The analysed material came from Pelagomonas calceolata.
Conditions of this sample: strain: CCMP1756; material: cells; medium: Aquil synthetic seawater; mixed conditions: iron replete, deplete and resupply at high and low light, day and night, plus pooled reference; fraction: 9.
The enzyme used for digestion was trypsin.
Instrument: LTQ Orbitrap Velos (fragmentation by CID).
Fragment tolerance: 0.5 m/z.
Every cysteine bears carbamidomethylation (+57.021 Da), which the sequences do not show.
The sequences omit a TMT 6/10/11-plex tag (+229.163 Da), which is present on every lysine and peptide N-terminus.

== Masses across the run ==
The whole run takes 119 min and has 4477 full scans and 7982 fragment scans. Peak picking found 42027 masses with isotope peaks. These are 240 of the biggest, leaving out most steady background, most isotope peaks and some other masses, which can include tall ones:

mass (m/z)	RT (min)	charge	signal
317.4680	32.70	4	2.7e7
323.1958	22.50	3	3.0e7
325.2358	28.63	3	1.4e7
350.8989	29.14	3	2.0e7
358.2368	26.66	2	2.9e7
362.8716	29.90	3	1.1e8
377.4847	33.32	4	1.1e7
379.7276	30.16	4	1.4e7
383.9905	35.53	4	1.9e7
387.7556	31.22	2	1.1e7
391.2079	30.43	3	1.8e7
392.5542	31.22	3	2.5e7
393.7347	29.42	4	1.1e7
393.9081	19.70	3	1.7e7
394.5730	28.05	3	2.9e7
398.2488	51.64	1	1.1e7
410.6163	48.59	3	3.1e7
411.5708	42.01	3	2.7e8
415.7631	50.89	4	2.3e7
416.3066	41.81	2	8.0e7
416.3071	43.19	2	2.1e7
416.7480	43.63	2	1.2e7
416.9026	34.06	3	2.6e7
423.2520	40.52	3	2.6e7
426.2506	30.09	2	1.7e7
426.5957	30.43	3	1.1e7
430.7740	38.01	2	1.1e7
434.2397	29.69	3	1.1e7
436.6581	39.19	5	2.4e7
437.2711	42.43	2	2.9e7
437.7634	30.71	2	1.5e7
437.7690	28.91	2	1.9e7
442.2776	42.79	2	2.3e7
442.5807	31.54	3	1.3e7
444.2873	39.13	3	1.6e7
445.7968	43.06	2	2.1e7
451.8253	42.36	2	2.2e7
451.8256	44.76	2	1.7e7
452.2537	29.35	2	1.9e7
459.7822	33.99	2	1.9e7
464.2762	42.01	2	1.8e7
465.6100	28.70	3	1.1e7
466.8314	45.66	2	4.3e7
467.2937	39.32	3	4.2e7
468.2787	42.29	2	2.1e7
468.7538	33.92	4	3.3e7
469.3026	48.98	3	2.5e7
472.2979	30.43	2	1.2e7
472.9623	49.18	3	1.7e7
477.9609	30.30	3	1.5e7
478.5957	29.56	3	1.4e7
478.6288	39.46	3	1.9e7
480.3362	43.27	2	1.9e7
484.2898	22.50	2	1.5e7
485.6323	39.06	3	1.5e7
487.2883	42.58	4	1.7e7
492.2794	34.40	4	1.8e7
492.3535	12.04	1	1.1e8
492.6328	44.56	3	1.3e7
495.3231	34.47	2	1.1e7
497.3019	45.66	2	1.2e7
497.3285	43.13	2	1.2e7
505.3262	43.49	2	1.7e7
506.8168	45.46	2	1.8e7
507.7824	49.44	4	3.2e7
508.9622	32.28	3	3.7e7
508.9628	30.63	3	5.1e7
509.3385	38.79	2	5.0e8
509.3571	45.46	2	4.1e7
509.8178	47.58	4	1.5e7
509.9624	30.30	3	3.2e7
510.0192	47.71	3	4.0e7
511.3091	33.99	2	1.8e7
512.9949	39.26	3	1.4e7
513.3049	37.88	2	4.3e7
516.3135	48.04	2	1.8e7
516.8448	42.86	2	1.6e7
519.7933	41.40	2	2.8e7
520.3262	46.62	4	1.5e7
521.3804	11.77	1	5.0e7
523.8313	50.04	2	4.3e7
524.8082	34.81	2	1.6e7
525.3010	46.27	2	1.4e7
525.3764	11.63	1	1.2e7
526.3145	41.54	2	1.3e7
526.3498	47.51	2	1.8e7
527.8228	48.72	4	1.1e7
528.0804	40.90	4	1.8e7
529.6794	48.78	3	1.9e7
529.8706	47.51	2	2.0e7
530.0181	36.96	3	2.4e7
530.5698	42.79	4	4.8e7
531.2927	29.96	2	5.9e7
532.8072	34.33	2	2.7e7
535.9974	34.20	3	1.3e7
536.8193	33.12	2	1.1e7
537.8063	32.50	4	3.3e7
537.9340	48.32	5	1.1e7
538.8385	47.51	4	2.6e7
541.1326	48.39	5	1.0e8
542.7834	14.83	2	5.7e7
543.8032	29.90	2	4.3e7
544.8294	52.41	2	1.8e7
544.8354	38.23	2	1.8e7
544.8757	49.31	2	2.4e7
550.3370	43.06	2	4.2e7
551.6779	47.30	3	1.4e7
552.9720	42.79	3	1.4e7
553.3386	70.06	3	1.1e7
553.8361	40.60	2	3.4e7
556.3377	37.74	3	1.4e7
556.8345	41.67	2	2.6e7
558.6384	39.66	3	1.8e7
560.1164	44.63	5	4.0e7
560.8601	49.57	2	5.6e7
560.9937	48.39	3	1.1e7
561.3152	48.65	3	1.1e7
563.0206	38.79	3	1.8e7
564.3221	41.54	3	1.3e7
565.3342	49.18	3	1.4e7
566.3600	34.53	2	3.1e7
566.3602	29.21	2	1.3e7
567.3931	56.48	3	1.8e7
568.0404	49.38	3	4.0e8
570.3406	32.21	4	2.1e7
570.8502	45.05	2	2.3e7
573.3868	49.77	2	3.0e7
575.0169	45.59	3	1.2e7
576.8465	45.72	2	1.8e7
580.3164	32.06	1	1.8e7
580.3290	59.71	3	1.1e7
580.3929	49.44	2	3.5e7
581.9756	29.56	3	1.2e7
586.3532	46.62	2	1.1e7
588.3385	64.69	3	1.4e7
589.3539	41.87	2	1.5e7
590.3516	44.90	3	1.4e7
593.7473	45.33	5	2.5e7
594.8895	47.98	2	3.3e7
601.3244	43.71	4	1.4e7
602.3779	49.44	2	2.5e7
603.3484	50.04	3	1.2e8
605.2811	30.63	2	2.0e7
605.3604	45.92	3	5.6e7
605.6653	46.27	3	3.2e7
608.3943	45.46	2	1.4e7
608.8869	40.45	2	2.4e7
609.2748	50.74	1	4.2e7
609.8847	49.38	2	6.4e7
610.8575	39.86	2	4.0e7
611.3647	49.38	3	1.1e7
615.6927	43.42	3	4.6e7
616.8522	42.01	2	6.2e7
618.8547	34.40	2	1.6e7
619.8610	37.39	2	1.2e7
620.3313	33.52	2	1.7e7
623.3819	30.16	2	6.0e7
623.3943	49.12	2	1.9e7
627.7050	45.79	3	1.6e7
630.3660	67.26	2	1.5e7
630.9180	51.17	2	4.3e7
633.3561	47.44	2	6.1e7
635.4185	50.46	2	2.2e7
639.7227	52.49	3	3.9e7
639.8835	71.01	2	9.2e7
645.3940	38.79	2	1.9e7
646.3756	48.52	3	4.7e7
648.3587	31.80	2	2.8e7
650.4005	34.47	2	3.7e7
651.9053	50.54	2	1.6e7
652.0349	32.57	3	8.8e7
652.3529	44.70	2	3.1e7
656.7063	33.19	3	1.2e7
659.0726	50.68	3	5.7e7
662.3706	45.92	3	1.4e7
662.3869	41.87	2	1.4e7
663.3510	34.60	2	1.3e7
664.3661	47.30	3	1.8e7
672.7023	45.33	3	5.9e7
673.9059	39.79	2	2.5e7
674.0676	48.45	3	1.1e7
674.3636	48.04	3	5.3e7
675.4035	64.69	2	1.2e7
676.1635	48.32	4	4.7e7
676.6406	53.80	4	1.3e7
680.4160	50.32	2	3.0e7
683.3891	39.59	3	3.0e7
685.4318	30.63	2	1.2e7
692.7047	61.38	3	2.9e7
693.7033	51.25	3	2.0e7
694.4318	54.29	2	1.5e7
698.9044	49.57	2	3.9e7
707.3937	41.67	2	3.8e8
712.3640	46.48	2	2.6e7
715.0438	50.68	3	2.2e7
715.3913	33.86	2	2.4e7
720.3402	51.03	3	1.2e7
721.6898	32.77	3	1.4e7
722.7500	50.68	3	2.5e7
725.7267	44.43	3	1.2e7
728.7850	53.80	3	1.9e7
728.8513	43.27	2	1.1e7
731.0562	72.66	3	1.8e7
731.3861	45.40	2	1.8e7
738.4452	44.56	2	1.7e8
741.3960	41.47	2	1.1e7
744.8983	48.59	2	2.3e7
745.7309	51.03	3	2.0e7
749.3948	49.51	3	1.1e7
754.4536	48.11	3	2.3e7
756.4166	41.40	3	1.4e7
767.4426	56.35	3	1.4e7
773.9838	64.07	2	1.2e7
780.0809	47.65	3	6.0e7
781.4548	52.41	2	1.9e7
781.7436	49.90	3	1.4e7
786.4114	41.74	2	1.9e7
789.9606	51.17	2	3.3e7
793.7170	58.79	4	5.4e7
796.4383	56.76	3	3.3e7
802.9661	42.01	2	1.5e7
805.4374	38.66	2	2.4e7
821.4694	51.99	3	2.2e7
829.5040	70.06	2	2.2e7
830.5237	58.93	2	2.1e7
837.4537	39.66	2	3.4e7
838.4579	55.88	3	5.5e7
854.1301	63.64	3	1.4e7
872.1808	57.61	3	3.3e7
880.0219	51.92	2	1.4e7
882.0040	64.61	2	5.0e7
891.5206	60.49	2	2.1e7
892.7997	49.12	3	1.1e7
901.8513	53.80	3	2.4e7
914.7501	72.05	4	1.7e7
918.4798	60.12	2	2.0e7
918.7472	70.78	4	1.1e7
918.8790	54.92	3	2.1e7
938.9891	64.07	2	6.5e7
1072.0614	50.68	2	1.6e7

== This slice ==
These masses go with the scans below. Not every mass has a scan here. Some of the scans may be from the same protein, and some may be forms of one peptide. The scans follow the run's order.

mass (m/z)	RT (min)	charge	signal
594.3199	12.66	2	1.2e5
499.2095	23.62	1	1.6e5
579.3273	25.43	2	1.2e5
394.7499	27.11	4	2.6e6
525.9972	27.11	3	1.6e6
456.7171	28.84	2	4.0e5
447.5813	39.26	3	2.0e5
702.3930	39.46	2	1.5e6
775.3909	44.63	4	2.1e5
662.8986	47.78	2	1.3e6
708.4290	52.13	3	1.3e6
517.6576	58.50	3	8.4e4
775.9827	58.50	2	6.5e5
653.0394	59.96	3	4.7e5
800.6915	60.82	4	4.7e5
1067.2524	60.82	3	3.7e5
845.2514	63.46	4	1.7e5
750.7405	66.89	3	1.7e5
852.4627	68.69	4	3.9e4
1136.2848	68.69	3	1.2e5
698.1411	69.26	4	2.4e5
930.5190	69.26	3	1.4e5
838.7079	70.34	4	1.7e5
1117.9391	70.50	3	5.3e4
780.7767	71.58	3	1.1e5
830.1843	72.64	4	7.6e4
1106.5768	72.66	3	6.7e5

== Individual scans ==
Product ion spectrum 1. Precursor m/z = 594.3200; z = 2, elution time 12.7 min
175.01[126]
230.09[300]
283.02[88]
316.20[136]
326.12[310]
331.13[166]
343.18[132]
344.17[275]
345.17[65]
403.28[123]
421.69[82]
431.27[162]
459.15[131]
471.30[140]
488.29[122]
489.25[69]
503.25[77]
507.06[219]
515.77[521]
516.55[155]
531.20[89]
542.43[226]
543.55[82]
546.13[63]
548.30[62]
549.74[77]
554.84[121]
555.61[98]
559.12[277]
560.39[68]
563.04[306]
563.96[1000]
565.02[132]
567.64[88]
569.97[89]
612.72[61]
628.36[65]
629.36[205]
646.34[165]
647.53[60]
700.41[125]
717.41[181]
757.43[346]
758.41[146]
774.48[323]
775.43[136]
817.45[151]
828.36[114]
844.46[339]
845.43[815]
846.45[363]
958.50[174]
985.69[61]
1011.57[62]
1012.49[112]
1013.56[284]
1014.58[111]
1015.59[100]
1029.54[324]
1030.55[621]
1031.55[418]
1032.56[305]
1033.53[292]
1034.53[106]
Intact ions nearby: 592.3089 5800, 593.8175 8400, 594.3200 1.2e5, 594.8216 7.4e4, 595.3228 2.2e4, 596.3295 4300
Marked peaks: 175.01: y1; 343.18: y3; 629.36: y7; 700.41: y8; 757.43: y9; 844.46: y10; 344.17: b1; 431.27: b2; 488.29: b3; 646.34: b5; 717.41: b6; 774.48: b7; 845.43: b8; 1013.56: b10; 628.36: b5-H2O; 828.36: b8-NH3; 316.20: a1; 403.28: a2; 817.45: a8; 985.69: a10; 471.30: y5 or b3-NH3; 542.43: y6 or b4-NH3; 647.53: b5 isotope; 758.41: y9 isotope; 775.43: b7 isotope; 846.45: b8 isotope; 1014.58: b10 isotope
Potential peptides:
* NSGASAGAPAR - 0.99
From: Cyclodeaminase/cyclohydrolase domain-containing protein (PECAL_3P22880, A0A8J2SKY1)

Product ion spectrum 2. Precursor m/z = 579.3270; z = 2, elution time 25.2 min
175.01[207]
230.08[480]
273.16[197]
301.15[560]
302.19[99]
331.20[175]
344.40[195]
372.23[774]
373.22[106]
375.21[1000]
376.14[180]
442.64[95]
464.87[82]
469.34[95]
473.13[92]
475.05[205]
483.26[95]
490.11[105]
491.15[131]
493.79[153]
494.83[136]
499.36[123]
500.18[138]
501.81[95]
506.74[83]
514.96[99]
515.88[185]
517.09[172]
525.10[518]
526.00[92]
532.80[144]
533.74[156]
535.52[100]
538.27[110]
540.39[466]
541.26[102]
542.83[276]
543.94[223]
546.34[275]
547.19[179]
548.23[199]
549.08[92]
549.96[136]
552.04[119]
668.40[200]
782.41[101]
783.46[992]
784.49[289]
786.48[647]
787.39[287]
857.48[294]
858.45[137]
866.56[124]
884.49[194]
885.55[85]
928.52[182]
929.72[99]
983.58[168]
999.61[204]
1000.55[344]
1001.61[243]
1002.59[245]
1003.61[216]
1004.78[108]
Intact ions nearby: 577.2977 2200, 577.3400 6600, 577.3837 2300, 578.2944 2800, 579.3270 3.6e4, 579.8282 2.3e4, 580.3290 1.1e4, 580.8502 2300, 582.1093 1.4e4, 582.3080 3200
Marked peaks: 175.01: y1; 375.21: y3; 786.48: y7; 857.48: y8; 301.15: b1; 372.23: b2; 469.34: b3; 540.39: b4; 668.40: b5; 783.46: b6; 884.49: b7; 983.58: b8; 866.56: b7-H2O; 273.16: a1; 373.22: b2 isotope; 376.14: y3 isotope; 541.26: b4 isotope; 784.49: b6 isotope; 787.39: y7 isotope; 858.45: y8 isotope; 885.55: b7 isotope
Potential peptides:
* AAPAQDTVR - 0.99
From: J domain-containing protein (PECAL_6P16060, A0A8J2T3E2)

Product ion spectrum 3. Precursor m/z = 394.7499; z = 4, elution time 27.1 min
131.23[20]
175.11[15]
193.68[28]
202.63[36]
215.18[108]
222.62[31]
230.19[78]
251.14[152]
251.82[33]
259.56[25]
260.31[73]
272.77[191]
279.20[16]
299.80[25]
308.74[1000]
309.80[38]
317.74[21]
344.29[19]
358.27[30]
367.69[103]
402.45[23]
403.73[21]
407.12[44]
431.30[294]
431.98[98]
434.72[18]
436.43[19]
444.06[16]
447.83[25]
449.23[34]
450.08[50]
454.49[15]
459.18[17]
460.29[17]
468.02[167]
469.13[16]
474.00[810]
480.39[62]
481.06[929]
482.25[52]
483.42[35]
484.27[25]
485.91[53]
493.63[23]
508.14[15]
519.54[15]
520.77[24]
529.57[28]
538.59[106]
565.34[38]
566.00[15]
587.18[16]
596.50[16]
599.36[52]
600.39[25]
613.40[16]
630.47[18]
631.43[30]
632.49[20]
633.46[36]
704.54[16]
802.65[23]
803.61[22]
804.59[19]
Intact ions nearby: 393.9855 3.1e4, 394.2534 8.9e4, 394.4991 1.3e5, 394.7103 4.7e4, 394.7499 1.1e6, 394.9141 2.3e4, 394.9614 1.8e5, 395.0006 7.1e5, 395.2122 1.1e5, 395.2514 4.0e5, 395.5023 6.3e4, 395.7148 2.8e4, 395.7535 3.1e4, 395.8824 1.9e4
Marked peaks: 367.69: y2++; 431.30: y4++; 481.06: y5++; 538.59: y6++; 251.14: b2++; 308.74: b3++; 599.36: b3-NH3; 600.39: b3-NH3 isotope
Potential peptides:
* RDDVAGKK - 0.99
From: Ribosomal protein L2 C-terminal domain-containing protein (PECAL_5P27600, A0A8J2T131)

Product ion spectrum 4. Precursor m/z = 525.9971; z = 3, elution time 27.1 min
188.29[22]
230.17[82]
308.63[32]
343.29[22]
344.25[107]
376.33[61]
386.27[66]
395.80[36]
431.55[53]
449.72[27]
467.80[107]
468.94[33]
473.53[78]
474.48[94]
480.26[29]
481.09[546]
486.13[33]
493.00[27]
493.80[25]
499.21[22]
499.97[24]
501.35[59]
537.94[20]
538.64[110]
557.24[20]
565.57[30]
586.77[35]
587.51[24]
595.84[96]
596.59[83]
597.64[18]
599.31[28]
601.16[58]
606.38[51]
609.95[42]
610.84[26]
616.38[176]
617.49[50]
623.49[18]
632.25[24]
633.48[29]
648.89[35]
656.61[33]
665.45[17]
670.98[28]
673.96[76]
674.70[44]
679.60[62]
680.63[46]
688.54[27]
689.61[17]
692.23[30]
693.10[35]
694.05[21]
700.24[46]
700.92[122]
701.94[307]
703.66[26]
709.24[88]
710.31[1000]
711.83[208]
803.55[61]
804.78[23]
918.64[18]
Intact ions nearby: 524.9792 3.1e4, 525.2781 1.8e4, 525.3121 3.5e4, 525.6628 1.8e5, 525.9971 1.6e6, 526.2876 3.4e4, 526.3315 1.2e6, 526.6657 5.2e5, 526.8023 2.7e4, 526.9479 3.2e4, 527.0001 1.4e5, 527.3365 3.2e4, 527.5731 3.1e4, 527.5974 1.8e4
Same neutral mass as scan 3, at another charge and at about the same time. The peaks in common include scan 3's y4++, y5++ and y6++.
Marked peaks: 376.33: y1; 431.55: y4++; 481.09: y5++; 538.64: y6++; 595.84: y7++; 386.27: b1; 501.35: b2; 616.38: b3; 599.31: b3-NH3; 617.49: b3 isotope
Potential peptides:
* RDDVAGKK - 0.95
From: Ribosomal protein L2 C-terminal domain-containing protein (PECAL_5P27600, A0A8J2T131)

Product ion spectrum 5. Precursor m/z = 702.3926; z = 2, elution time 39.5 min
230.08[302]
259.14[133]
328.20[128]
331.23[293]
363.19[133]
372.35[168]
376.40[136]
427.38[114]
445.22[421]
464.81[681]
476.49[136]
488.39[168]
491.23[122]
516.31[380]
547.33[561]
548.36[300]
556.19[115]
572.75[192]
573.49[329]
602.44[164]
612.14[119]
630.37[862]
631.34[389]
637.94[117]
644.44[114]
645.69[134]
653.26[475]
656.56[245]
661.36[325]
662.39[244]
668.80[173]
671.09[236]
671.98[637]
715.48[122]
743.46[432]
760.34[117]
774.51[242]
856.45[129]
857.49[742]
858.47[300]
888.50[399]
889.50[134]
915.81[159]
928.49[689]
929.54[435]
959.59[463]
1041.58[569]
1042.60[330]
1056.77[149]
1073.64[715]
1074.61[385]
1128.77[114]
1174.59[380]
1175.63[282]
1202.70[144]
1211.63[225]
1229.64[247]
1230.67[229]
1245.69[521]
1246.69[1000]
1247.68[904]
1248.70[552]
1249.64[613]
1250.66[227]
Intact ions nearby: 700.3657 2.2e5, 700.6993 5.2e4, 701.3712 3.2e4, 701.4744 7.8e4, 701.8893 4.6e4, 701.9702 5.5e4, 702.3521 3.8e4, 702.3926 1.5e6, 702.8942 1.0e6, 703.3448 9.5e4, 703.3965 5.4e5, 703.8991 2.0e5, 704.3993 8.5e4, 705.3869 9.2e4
Marked peaks: 363.19: y3; 547.33: y5; 661.36: y6; 774.51: y7; 888.50: y8; 959.59: y9; 1073.64: y10; 331.23: b1; 445.22: b2; 516.31: b3; 630.37: b4; 743.46: b5; 857.49: b6; 928.49: b7; 1041.58: b8; 1128.77: b9; 1229.64: b10; 259.14: y2-NH3; 427.38: b2-H2O; 1211.63: b10-H2O; 488.39: a3; 602.44: a4; 715.48: a5; 631.34: b4 isotope; 858.47: b6 isotope; 889.50: y8 isotope; 929.54: b7 isotope; 1042.60: b8 isotope; 1074.61: y10 isotope; 1230.67: b10 isotope
Potential peptides:
* TNANLNALSTR - 0.99
From: Uncharacterized protein (PECAL_2P07610, A0A8J2SHA8)

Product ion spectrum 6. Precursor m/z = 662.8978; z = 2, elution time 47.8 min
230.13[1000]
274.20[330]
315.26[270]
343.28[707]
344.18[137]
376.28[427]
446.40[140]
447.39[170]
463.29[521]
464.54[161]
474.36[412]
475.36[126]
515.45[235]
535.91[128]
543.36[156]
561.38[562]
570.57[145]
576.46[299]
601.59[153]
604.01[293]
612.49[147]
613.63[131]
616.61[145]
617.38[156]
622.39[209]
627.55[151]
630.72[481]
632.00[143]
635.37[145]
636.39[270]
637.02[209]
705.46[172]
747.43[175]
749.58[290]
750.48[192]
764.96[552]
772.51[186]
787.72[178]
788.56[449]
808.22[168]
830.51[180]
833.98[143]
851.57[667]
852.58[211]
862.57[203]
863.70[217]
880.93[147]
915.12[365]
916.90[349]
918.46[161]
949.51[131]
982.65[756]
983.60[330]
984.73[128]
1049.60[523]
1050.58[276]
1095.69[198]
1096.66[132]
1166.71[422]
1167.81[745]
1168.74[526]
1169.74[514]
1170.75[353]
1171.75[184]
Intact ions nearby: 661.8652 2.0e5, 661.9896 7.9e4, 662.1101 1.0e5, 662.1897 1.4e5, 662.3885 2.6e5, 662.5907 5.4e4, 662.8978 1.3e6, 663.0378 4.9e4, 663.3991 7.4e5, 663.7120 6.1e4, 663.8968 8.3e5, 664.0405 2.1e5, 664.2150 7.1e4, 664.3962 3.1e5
Marked peaks: 376.28: y1; 463.29: y2; 576.46: y3; 851.57: y6; 982.65: y7; 343.28: b1; 474.36: b2; 561.38: b3; 749.58: b5; 862.57: b6; 949.51: b7; 543.36: b3-H2O; 315.26: a1; 446.40: a2; 475.36: b2 isotope; 852.58: y6 isotope; 983.60: y7 isotope
Potential peptides:
* IMSTSLSK - 0.80
From: 50S ribosomal protein L24, chloroplastic (PECAL_6P09870, A0A8J2T2F1), if the peptide is right

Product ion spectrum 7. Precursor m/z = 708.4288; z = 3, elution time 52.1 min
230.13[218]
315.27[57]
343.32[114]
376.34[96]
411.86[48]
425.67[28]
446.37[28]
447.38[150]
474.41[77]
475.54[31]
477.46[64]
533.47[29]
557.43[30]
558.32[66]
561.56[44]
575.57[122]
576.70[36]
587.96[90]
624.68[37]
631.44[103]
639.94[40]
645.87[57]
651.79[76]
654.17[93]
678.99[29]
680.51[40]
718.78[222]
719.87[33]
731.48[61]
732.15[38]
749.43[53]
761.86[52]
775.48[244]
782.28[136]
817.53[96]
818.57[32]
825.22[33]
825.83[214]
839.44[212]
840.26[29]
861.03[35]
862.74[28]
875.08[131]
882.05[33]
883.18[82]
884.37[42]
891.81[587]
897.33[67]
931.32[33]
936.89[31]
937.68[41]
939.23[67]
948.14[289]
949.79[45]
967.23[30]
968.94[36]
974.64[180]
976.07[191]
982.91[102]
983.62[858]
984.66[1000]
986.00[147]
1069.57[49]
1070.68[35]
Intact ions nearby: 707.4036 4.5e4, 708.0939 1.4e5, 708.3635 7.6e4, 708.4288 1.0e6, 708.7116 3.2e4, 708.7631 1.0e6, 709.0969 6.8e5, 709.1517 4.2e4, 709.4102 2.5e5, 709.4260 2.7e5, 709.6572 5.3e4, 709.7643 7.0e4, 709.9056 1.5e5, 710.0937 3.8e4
Marked peaks: 376.34: y1; 447.38: y2; 575.57: y3; 817.53: y5; 587.96: y6++; 631.44: y7++; 782.28: y10++; 825.83: y11++; 343.32: b1; 474.41: b2; 749.43: b5; 654.17: b8++; 718.78: b9++; 839.44: b11++; 557.43: y3-H2O; 315.27: a1; 446.37: a2; 533.47: a3; 576.70: y3 isotope; 818.57: y5 isotope
Potential peptides:
* IMSTSLSKELQAK - 0.99
From: 50S ribosomal protein L24, chloroplastic (PECAL_6P09870, A0A8J2T2F1)

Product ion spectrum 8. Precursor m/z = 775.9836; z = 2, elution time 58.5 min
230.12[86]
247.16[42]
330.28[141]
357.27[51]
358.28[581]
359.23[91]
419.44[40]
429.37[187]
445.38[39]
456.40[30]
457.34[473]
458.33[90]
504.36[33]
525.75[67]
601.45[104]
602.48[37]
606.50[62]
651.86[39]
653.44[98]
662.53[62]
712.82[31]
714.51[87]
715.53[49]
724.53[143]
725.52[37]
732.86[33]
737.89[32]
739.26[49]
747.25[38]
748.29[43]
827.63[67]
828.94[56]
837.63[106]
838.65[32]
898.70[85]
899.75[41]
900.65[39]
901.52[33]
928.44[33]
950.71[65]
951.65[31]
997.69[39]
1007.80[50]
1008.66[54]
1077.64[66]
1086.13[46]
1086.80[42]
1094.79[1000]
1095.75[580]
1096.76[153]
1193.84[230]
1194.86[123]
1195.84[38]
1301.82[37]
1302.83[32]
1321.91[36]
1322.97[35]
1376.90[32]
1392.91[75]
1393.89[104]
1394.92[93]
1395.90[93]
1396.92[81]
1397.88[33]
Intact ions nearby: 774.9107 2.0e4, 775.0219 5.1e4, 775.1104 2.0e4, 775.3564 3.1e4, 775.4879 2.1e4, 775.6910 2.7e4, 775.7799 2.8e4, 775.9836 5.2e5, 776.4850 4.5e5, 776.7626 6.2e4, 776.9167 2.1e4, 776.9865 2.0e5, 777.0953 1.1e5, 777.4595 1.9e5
Marked peaks: 445.38: y5; 601.45: y7; 714.51: y8; 827.63: y9; 898.70: y10; 997.69: y11; 1094.79: y12; 1193.84: y13; 358.28: b1; 457.34: b2; 653.44: b4; 724.53: b5; 837.63: b6; 950.71: b7; 1007.80: b8; 1376.90: b13; 1077.64: y12-NH3; 1301.82: b12-H2O; 330.28: a1; 429.37: a2; 359.23: b1 isotope; 458.33: b2 isotope; 602.48: y7 isotope; 715.53: y8 isotope; 725.52: b5 isotope; 838.65: b6 isotope; 899.75: y10 isotope; 951.65: b7 isotope; 1095.75: y12 isotope; 1194.86: y13 isotope
Potential peptides:
* QVPVALLGVGGVGR - 0.99
From: Homoserine dehydrogenase (PECAL_1P02040, A0A8J2WSK8)

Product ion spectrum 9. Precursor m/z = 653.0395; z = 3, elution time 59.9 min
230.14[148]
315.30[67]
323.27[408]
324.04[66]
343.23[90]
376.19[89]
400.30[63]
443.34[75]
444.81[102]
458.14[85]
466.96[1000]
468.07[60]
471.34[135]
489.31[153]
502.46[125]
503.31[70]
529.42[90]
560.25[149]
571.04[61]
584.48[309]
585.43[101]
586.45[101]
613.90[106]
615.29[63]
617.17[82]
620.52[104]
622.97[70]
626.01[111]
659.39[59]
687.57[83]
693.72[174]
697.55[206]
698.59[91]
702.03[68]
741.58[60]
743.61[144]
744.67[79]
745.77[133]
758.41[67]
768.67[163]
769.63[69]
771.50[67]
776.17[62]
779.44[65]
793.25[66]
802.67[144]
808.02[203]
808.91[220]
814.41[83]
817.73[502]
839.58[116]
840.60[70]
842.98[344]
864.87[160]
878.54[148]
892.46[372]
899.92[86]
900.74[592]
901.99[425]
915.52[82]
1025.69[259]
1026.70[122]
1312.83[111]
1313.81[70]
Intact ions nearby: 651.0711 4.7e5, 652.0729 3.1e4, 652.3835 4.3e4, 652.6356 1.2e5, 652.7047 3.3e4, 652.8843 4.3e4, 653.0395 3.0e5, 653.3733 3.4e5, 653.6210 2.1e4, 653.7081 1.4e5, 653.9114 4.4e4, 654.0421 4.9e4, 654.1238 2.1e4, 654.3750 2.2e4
Marked peaks: 489.31: y5; 323.27: y6++; 466.96: y9++; 560.25: y11++; 687.57: y14++; 779.44: y16++; 808.02: y17++; 343.23: b1; 400.30: b2; 471.34: b3; 584.48: b4; 697.55: b5; 768.67: b6; 839.58: b7; 1025.69: b9; 1312.83: b12; 892.46: b17++; 814.41: y8-NH3; 915.52: y9-NH3; 586.45: y12-H2O++; 315.30: a1; 443.34: a3; 585.43: b4 isotope; 698.59: b5 isotope; 840.60: b7 isotope; 1026.70: b9 isotope; 1313.81: b12 isotope
Potential peptides:
* LGALLAAADTADRSGAVR - 0.99
From: Vesicle transport v-SNARE N-terminal domain-containing protein (PECAL_6P08990, A0A8J2X3Q6)

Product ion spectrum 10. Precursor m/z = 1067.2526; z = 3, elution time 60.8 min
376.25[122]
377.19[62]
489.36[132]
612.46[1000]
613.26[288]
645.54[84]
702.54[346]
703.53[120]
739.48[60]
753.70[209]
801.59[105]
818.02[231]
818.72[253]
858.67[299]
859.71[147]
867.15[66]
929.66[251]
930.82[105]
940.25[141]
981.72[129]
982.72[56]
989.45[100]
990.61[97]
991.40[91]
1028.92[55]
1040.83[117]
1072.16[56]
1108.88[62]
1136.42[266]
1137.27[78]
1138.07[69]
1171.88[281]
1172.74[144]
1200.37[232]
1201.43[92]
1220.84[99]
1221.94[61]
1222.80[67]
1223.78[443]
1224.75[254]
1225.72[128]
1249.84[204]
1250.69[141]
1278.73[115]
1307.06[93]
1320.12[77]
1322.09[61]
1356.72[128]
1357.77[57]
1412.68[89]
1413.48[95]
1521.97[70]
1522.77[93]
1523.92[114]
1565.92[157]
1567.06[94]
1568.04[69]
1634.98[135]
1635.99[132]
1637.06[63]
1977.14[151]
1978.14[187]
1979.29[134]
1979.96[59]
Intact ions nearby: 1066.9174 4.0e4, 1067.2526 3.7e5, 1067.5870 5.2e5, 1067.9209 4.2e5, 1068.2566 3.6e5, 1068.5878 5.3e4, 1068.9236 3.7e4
Marked peaks: 376.25: y1; 489.36: y2; 645.54: y4; 702.54: y5; 801.59: y6; 858.67: y7; 929.66: y8; 1220.84: y10; 1565.92: y13; 1977.14: y17; 989.45: y17++; 1108.88: b5; 1223.78: b6; 612.46: b6++; 753.70: b9++; 1634.98: b10; 818.02: b10++; 940.25: b12++; 1979.96: b13; 1072.16: b14++; 1136.42: b15++; 1171.88: b16++; 1200.37: b17++; 1249.84: b18++; 1307.06: b20++; 981.72: b13-H2O++; 1412.68: b22++ or y22++; 703.53: y5 isotope; 859.71: y7 isotope; 930.82: y8 isotope; 1221.94: y10 isotope; 1224.75: b6 isotope; 1567.06: y13 isotope; 1635.99: b10 isotope; 1978.14: y17 isotope
Potential peptides:
* FWSTKDPGQEPFTYQAGVGGVIK - 0.99
From: peptidylprolyl isomerase (PCAL00307_LOCUS8936, A0A7S3ZTI6)

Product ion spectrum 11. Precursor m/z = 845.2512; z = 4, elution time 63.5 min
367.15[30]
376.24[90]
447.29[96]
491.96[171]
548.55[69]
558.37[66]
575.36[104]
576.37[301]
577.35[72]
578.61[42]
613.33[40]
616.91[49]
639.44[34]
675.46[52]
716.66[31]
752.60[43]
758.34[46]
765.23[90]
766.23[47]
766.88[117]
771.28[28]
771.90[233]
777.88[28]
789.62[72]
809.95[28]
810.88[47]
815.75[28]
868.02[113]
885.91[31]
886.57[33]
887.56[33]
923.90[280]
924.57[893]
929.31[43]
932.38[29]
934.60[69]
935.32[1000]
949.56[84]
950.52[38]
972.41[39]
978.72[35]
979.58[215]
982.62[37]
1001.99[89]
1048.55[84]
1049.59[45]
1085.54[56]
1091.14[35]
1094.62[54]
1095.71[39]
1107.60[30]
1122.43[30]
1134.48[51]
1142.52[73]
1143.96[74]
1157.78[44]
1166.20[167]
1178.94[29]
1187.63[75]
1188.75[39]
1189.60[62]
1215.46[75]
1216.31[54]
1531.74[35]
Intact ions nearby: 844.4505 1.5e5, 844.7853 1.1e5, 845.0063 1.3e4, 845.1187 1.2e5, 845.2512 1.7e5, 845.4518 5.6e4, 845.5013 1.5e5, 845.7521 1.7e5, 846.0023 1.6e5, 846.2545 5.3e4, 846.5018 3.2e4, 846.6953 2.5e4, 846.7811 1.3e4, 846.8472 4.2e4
Marked peaks: 376.24: y1; 447.29: y2; 576.37: y3; 675.46: y4; 949.56: y6; 1048.55: y7; 1531.74: y12; 766.88: y12++; 613.33: b4; 982.62: b8; 491.96: b8++; 868.02: b13++; 924.57: b14++; 1166.20: b19++; 1215.46: b20++; 558.37: y3-H2O; 577.35: y3 isotope; 950.52: y6 isotope; 1049.59: y7 isotope
Potential peptides:
* AQLAVGNVLPLKAIPEGTVVCNVEAK - 0.99
From: Ribosomal protein L2 C-terminal domain-containing protein (PECAL_5P27600, A0A8J2T131)

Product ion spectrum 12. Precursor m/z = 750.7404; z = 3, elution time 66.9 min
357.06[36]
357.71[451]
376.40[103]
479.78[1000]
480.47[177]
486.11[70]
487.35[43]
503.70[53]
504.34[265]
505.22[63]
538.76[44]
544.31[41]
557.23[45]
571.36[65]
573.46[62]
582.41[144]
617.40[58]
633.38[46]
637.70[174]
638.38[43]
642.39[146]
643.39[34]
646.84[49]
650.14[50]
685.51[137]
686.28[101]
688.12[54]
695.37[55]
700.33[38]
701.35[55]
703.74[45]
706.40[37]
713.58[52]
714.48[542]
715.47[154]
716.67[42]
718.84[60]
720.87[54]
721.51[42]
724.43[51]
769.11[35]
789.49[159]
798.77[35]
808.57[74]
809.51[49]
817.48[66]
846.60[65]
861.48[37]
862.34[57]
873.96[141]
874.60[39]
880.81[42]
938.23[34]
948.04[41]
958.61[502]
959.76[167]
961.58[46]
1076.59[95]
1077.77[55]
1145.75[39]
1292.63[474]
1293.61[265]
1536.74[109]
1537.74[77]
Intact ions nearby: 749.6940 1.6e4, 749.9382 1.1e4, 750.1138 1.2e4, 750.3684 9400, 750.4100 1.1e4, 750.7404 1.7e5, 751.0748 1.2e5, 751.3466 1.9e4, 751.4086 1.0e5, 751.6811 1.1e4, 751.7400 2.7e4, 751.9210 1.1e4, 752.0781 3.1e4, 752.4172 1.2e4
Marked peaks: 376.40: y1; 504.34: y2; 617.40: y3; 714.48: y4; 357.71: y4++; 861.48: y5; 958.61: y6; 479.78: y6++; 544.31: y7++; 571.36: b3; 642.39: b4; 789.49: b5; 846.60: b6; 1076.59: b8; 538.76: b8++; 582.41: b9++; 1292.63: b10; 646.84: b10++; 695.37: b11++; 1536.74: b12; 769.11: b12++; 817.48: b13++; 873.96: b14++; 938.23: b15++; 637.70: b10-H2O++; 505.22: y2 isotope; 643.39: b4 isotope; 715.47: y4 isotope; 959.76: y6 isotope; 1077.77: b8 isotope; 1293.61: b10 isotope; 1537.74: b12 isotope
Potential peptides:
* VLEAFGDDSEPFPIQK - 0.99
From: RNA helicase (PCAL00307_LOCUS10547, A0A7S3ZVM0)

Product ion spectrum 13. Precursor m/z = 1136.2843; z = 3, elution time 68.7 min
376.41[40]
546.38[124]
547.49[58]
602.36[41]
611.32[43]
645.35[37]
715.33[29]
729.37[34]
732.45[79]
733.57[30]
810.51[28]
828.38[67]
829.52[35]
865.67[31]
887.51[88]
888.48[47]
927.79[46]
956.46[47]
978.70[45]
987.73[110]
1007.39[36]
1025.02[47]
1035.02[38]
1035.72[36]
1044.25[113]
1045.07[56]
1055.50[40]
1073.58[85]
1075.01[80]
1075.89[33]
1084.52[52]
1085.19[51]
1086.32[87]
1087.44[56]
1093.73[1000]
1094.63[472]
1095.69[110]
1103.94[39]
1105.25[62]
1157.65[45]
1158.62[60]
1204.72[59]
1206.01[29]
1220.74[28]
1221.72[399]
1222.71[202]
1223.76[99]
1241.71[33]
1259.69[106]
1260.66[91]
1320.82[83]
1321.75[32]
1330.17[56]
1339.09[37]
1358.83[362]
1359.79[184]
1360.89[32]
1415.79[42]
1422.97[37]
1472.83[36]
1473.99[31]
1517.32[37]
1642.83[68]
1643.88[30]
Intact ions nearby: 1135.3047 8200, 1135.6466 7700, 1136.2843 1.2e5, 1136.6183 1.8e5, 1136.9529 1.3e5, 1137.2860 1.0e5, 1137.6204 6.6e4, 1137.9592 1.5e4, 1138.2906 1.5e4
Marked peaks: 376.41: y1; 546.38: y3; 645.35: y4; 732.45: y5; 1221.72: y9; 611.32: y9++; 1320.82: y10; 1025.02: y18++; 887.51: b7; 1073.58: b9; 1259.69: b11; 1358.83: b12; 1415.79: b13; 1472.83: b14; 1642.83: b16; 865.67: b17++; 1044.25: b20++; 1157.65: b22++; 1204.72: y9-NH3; 1158.62: y21-H2O++; 1055.50: b9-H2O; 1241.71: b11-H2O; 1035.02: b20-H2O++; 987.73: b19++ or y17-H2O++; 1093.73: y8 or b21++; 733.57: y5 isotope; 888.48: b7 isotope; 1222.71: y9 isotope; 1321.75: y10 isotope; 1359.79: b12 isotope; 1473.99: b14 isotope; 1643.88: b16 isotope
Potential peptides:
* ALTDSGLGESVVGGGLSDELVQPTYSVGLK - 0.90
From: Peptidase M16C associated domain-containing protein (PECAL_4P23780, A0A8J2SL74)

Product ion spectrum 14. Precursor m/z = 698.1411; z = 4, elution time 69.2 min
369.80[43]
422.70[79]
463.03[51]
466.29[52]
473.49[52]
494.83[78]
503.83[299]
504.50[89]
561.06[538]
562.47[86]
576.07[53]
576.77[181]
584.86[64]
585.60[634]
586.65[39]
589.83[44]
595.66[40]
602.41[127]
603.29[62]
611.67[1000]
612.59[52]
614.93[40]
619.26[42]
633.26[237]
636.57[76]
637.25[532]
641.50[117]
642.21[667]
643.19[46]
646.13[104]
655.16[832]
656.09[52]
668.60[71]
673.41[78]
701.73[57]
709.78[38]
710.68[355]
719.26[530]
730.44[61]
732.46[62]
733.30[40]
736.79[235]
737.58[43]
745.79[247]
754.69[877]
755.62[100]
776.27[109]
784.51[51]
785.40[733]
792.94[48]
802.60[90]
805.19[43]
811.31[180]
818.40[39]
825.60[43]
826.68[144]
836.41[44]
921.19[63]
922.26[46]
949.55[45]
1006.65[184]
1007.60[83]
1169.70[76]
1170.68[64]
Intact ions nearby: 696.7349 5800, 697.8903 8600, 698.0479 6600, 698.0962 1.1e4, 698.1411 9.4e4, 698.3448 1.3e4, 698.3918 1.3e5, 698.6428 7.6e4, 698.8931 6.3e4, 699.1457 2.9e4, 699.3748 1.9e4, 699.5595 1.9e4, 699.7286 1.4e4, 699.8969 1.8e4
Marked peaks: 825.60: y6; 561.06: y9++; 611.67: y10++; 655.16: y11++; 719.26: y12++; 754.69: y13++; 811.31: y14++; 921.19: y16++; 836.41: b6; 949.55: b7; 1006.65: b8; 1169.70: b9; 585.60: b9++; 785.40: b13++; 818.40: b6-H2O; 826.68: b14-H2O++; 646.13: y11-H2O++ or y17-H2O+++; 1007.60: b8 isotope; 1170.68: b9 isotope
Potential peptides:
* VAM(ox)AAFLGYLAQSTPVVSGPHAK - 0.99
From: Plastid light harvesting protein (PECAL_6P09510, A0A8J2X4R3)

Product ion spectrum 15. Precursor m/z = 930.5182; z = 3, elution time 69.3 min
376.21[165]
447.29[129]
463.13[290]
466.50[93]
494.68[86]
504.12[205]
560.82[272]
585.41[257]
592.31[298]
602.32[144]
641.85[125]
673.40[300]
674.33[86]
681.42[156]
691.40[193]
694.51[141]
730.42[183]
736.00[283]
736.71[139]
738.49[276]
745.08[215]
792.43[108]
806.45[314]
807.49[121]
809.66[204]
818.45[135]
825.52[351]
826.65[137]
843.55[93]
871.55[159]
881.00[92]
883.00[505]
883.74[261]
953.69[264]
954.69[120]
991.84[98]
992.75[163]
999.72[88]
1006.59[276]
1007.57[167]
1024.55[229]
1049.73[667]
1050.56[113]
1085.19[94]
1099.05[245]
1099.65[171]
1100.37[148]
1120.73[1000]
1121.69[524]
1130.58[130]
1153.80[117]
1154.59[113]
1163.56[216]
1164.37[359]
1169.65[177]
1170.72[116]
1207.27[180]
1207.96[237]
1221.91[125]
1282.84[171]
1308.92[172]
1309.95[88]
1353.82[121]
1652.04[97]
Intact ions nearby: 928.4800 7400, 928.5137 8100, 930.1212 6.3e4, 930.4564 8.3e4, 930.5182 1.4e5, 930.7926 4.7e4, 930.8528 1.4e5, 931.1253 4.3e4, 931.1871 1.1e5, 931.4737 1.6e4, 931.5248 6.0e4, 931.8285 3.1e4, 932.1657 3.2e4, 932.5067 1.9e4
Same neutral mass as scan 14, at another charge and at about the same time. Recurring here: that scan's b8, b9 and y6.
Marked peaks: 376.21: y1; 447.29: y2; 681.42: y4; 738.49: y5; 825.52: y6; 1120.73: y9; 1221.91: y10; 1308.92: y11; 1006.59: b8; 1169.65: b9; 1282.84: b10; 1353.82: b11; 1207.96: b22++; 818.45: b6-H2O; 826.65: y6 isotope; 1007.57: b8 isotope; 1121.69: y9 isotope; 1170.72: b9 isotope; 1309.95: y11 isotope
Potential peptides:
* VAM(ox)AAFLGYLAQSTPVVSGPHAK - 0.99
From: Plastid light harvesting protein (PECAL_6P09510, A0A8J2X4R3)

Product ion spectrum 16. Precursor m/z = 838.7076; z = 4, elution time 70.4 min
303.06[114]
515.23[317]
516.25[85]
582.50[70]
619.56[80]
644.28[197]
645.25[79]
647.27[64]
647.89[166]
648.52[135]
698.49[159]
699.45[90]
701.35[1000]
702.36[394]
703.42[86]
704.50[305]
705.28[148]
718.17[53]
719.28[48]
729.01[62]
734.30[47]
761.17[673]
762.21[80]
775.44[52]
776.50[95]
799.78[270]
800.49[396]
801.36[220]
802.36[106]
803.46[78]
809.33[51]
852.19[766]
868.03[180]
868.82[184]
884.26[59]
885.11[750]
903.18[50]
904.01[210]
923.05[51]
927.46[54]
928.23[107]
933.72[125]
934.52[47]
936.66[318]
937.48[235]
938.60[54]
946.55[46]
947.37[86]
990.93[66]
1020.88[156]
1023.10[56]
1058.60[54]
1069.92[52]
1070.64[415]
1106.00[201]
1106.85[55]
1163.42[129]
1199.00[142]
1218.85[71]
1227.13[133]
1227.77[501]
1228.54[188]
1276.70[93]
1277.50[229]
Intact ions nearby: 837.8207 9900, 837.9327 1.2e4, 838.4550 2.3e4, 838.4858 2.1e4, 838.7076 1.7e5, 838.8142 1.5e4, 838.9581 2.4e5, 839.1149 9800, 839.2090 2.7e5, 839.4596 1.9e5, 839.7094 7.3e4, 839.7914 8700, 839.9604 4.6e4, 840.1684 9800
Marked peaks: 303.06: y2; 515.23: y4; 644.28: y5; 701.35: y6; 800.49: y7; 809.33: y16++; 698.49: b5; 704.50: b12++; 761.17: b13++; 868.03: b15++; 936.66: b16++; 1106.00: b20++; 1163.42: b21++; 1199.00: b22++; 1227.13: b23++; 647.89: b11++ or y13-H2O++; 1276.70: b24++ or b11-H2O; 516.25: y4 isotope; 645.25: y5 isotope; 699.45: b5 isotope; 702.36: y6 isotope; 801.36: y7 isotope
Potential peptides:
* GLQVAPAELEGLLLTHPAVADAGVVGEPDQR - 0.99
From: 4-coumarate--CoA ligase (PCAL00307_LOCUS15546, A0A7S4EAI3)

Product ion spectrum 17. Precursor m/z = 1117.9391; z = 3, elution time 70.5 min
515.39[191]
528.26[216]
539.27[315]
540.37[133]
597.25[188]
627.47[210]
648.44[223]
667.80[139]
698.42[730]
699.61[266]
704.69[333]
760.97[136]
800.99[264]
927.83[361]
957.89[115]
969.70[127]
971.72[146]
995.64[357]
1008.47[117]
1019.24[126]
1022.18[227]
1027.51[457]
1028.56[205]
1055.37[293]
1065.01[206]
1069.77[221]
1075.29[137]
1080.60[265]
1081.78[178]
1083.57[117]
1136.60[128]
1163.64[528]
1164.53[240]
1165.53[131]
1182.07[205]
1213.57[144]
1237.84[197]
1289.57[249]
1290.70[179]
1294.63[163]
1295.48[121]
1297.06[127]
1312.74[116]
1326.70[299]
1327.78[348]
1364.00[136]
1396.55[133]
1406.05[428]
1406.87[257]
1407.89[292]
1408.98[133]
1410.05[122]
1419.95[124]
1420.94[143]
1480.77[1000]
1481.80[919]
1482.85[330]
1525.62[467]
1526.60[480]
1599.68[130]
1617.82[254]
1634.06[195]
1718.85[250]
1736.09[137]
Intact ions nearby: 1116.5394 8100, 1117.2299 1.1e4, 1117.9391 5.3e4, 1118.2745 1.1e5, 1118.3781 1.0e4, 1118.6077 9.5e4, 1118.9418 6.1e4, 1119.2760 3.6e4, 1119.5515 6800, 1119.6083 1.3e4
The same neutral mass as scan 16, at another charge and at about the same time. The peaks in common include that scan's b5, b21++ and y4.
Marked peaks: 515.39: y4; 1027.51: y10; 1213.57: y12; 1312.74: y13; 1480.77: y15; 1617.82: y16; 1718.85: y17; 1327.78: y26++; 528.26: b3; 627.47: b4; 698.42: b5; 995.64: b8; 1237.84: b10; 1407.89: b12; 1634.06: b14; 1163.64: b21++; 1326.70: b25++; 1525.62: b29++; 927.83: b16-H2O++; 1294.63: y13-H2O or b11; 699.61: b5 isotope; 1028.56: y10 isotope; 1408.98: b12 isotope; 1481.80: y15 isotope
Potential peptides:
* GLQVAPAELEGLLLTHPAVADAGVVGEPDQR - 0.99
From: 4-coumarate--CoA ligase (PCAL00307_LOCUS15546, A0A7S4EAI3)

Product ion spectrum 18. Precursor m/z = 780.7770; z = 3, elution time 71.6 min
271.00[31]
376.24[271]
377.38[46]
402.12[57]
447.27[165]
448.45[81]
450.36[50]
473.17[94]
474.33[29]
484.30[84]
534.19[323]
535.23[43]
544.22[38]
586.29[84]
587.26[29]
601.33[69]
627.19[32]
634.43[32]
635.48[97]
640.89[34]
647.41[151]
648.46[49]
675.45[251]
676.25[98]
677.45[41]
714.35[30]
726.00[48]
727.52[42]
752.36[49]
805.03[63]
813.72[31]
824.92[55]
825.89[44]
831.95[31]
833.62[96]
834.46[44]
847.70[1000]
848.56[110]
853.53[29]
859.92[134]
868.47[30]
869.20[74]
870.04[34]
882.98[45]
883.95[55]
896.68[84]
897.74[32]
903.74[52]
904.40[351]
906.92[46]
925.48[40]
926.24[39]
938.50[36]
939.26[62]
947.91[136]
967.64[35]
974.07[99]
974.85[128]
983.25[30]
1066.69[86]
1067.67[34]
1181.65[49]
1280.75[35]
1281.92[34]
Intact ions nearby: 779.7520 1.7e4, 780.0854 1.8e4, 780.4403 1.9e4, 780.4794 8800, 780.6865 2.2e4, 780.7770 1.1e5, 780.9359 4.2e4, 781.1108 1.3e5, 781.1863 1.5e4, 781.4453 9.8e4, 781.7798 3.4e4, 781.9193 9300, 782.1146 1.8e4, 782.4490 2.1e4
Marked peaks: 376.24: y1; 447.27: y2; 647.41: y4; 473.17: b3; 586.29: b4; 967.64: b8; 484.30: b8++; 1066.69: b9; 1181.65: b10; 1280.75: b11; 640.89: b11++; 847.70: b15++; 904.40: b16++; 947.91: b17++; 938.50: b17-H2O++; 974.07: b18-H2O++; 534.19: y3 or b9++; 377.38: y1 isotope; 474.33: b3 isotope; 587.26: b4 isotope; 648.46: y4 isotope; 1067.67: b9 isotope; 1281.92: b11 isotope
Potential peptides:
* DAGLPNVAVDVGENLLSAK - 0.99
From: Uncharacterized protein (PCAL00307_LOCUS10029, A0A7S3ZUP9)

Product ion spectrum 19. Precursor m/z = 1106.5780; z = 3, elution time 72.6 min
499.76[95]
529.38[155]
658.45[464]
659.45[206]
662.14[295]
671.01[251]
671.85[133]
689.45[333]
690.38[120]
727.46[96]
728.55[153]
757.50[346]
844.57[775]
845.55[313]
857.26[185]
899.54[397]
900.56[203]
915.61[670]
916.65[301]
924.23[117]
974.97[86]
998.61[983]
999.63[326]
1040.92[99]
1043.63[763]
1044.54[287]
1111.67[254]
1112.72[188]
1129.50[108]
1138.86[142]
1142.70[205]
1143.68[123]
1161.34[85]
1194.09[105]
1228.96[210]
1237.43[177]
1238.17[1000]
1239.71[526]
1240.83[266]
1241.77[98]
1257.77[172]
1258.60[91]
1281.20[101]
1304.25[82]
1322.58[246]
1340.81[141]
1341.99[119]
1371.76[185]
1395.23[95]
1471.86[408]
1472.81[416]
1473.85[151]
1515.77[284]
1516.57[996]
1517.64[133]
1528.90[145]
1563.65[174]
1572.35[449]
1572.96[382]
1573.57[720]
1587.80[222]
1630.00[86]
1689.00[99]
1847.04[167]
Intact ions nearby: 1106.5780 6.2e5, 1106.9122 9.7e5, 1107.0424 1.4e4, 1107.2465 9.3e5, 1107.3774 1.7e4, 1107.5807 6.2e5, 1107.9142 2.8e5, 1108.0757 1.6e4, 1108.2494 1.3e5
Marked peaks: 529.38: y4; 658.45: y5; 757.50: y6; 844.57: y7; 915.61: y8; 1043.63: y9; 1142.70: y10; 1257.77: y11; 1371.76: y12; 1472.81: y13; 1587.80: y14; 1689.00: y15; 1847.04: y17; 924.23: y17++; 689.45: b5; 899.54: b7; 998.61: b8; 1111.67: b9; 1239.71: b10; 1340.81: b11; 671.01: b11++; 1471.86: b12; 1528.90: b13; 1630.00: b14; 1281.20: b23++; 1395.23: b25++; 1515.77: b27++; 1572.35: b28++; 659.45: y5 isotope; 690.38: b5 isotope; 845.55: y7 isotope; 900.56: b7 isotope; 916.65: y8 isotope; 999.63: b8 isotope; 1044.54: y9 isotope; 1112.72: b9 isotope; 1143.68: y10 isotope; 1240.83: b10 isotope; 1258.60: y11 isotope; 1341.99: b11 isotope; 1473.85: y13 isotope
Potential peptides:
* IGSSDPIVLQTMGTTDTNDVQASVEQILR - 0.99
From: 4-hydroxy-3-methylbut-2-en-1-yl diphosphate synthase (PCAL00307_LOCUS10219, A0A7S3ZV25)

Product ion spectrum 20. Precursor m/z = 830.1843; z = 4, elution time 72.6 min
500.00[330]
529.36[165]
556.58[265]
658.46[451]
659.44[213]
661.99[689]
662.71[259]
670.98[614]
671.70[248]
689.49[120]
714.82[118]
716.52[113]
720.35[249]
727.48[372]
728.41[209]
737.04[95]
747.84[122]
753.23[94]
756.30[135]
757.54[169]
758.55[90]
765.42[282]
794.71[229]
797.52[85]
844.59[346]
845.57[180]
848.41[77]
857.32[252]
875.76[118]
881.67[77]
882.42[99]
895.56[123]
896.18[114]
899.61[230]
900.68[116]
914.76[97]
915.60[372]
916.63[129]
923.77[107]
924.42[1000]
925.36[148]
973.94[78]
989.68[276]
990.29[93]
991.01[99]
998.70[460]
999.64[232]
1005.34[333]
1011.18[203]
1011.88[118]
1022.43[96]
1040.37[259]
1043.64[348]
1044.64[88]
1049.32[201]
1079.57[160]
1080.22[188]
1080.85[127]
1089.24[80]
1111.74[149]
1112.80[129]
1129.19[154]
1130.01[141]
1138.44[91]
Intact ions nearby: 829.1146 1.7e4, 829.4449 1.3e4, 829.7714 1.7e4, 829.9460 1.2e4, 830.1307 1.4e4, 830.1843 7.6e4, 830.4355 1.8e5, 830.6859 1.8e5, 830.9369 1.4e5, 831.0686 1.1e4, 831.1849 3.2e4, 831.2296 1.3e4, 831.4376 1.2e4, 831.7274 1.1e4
The same neutral mass as scan 19, at another charge and at about the same time. Recurring here: scan 19's b11++, y4, y5, y6, y7, y8, y9 and y17++.
Marked peaks: 529.36: y4; 658.46: y5; 757.54: y6; 844.59: y7; 915.60: y8; 1043.64: y9; 794.71: y14++; 895.56: y16++; 924.42: y17++; 989.68: y18++; 1040.37: y19++; 689.49: b5; 899.61: b7; 998.70: b8; 500.00: b8++; 1111.74: b9; 670.98: b11++; 923.77: b16++; 973.94: b17++; 1138.44: b20++; 881.67: b7-H2O; 659.44: y5 isotope; 758.55: y6 isotope; 845.57: y7 isotope; 900.68: b7 isotope; 916.63: y8 isotope; 999.64: b8 isotope; 1044.64: y9 isotope; 1112.80: b9 isotope
Potential peptides:
* IGSSDPIVLQTMGTTDTNDVQASVEQILR - 0.99
From: 4-hydroxy-3-methylbut-2-en-1-yl diphosphate synthase (PCAL00307_LOCUS10219, A0A7S3ZV25)

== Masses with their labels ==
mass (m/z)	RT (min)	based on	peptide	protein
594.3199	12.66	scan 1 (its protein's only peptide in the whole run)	NSGASAGAPAR	Cyclodeaminase/cyclohydrolase domain-containing protein (A0A8J2SKY1) (rests on one peptide)
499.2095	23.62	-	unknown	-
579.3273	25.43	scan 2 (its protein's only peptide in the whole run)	AAPAQDTVR	J domain-containing protein (A0A8J2T3E2) (rests on one peptide)
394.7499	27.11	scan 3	RDDVAGKK	Ribosomal protein L2 C-terminal domain-containing protein (A0A8J2T131)
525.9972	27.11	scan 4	RDDVAGKK	Ribosomal protein L2 C-terminal domain-containing protein (A0A8J2T131)
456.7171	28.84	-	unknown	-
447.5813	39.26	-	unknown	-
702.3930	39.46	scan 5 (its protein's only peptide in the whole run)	TNANLNALSTR	Uncharacterized protein (A0A8J2SHA8) (rests on one peptide)
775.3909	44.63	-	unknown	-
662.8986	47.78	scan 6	IMSTSLSK (uncertain)	50S ribosomal protein L24, chloroplastic (A0A8J2T2F1), if the peptide is right
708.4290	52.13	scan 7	IMSTSLSKELQAK	50S ribosomal protein L24, chloroplastic (A0A8J2T2F1)
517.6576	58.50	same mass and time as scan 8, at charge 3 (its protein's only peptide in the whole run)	QVPVALLGVGGVGR	Homoserine dehydrogenase (A0A8J2WSK8) (rests on one peptide)
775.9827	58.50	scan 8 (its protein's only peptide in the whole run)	QVPVALLGVGGVGR	Homoserine dehydrogenase (A0A8J2WSK8) (rests on one peptide)
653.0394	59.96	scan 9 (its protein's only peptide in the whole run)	LGALLAAADTADRSGAVR	Vesicle transport v-SNARE N-terminal domain-containing protein (A0A8J2X3Q6) (rests on one peptide)
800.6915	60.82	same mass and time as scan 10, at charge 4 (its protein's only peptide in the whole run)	FWSTKDPGQEPFTYQAGVGGVIK	peptidylprolyl isomerase (A0A7S3ZTI6) (rests on one peptide)
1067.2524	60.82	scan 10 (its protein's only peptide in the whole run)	FWSTKDPGQEPFTYQAGVGGVIK	peptidylprolyl isomerase (A0A7S3ZTI6) (rests on one peptide)
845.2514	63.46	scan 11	AQLAVGNVLPLKAIPEGTVVCNVEAK	Ribosomal protein L2 C-terminal domain-containing protein (A0A8J2T131)
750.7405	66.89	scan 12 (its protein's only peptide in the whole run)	VLEAFGDDSEPFPIQK	RNA helicase (A0A7S3ZVM0) (rests on one peptide)
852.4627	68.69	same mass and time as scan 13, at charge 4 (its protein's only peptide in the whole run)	ALTDSGLGESVVGGGLSDELVQPTYSVGLK	Peptidase M16C associated domain-containing protein (A0A8J2SL74) (rests on one peptide)
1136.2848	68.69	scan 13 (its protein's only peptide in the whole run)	ALTDSGLGESVVGGGLSDELVQPTYSVGLK	Peptidase M16C associated domain-containing protein (A0A8J2SL74) (rests on one peptide)
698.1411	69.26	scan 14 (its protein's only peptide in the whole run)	VAM(ox)AAFLGYLAQSTPVVSGPHAK	Plastid light harvesting protein (A0A8J2X4R3) (rests on one peptide)
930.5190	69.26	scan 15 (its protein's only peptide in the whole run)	VAM(ox)AAFLGYLAQSTPVVSGPHAK	Plastid light harvesting protein (A0A8J2X4R3) (rests on one peptide)
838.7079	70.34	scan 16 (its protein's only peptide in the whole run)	GLQVAPAELEGLLLTHPAVADAGVVGEPDQR	4-coumarate--CoA ligase (A0A7S4EAI3) (rests on one peptide)
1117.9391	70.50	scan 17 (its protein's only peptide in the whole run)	GLQVAPAELEGLLLTHPAVADAGVVGEPDQR	4-coumarate--CoA ligase (A0A7S4EAI3) (rests on one peptide)
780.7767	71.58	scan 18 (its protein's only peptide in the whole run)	DAGLPNVAVDVGENLLSAK	Uncharacterized protein (A0A7S3ZUP9) (rests on one peptide)
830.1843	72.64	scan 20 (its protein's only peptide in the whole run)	IGSSDPIVLQTMGTTDTNDVQASVEQILR	4-hydroxy-3-methylbut-2-en-1-yl diphosphate synthase (A0A7S3ZV25) (rests on one peptide)
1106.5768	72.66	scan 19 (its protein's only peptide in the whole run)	IGSSDPIVLQTMGTTDTNDVQASVEQILR	4-hydroxy-3-methylbut-2-en-1-yl diphosphate synthase (A0A7S3ZV25) (rests on one peptide)

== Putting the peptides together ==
- Scans 3, 4 and 11: 2 peptides of Ribosomal protein L2 C-terminal domain-containing protein (PECAL_5P27600, A0A8J2T131). These scans cover residues 123-148 and 283-290 of its 313 residues.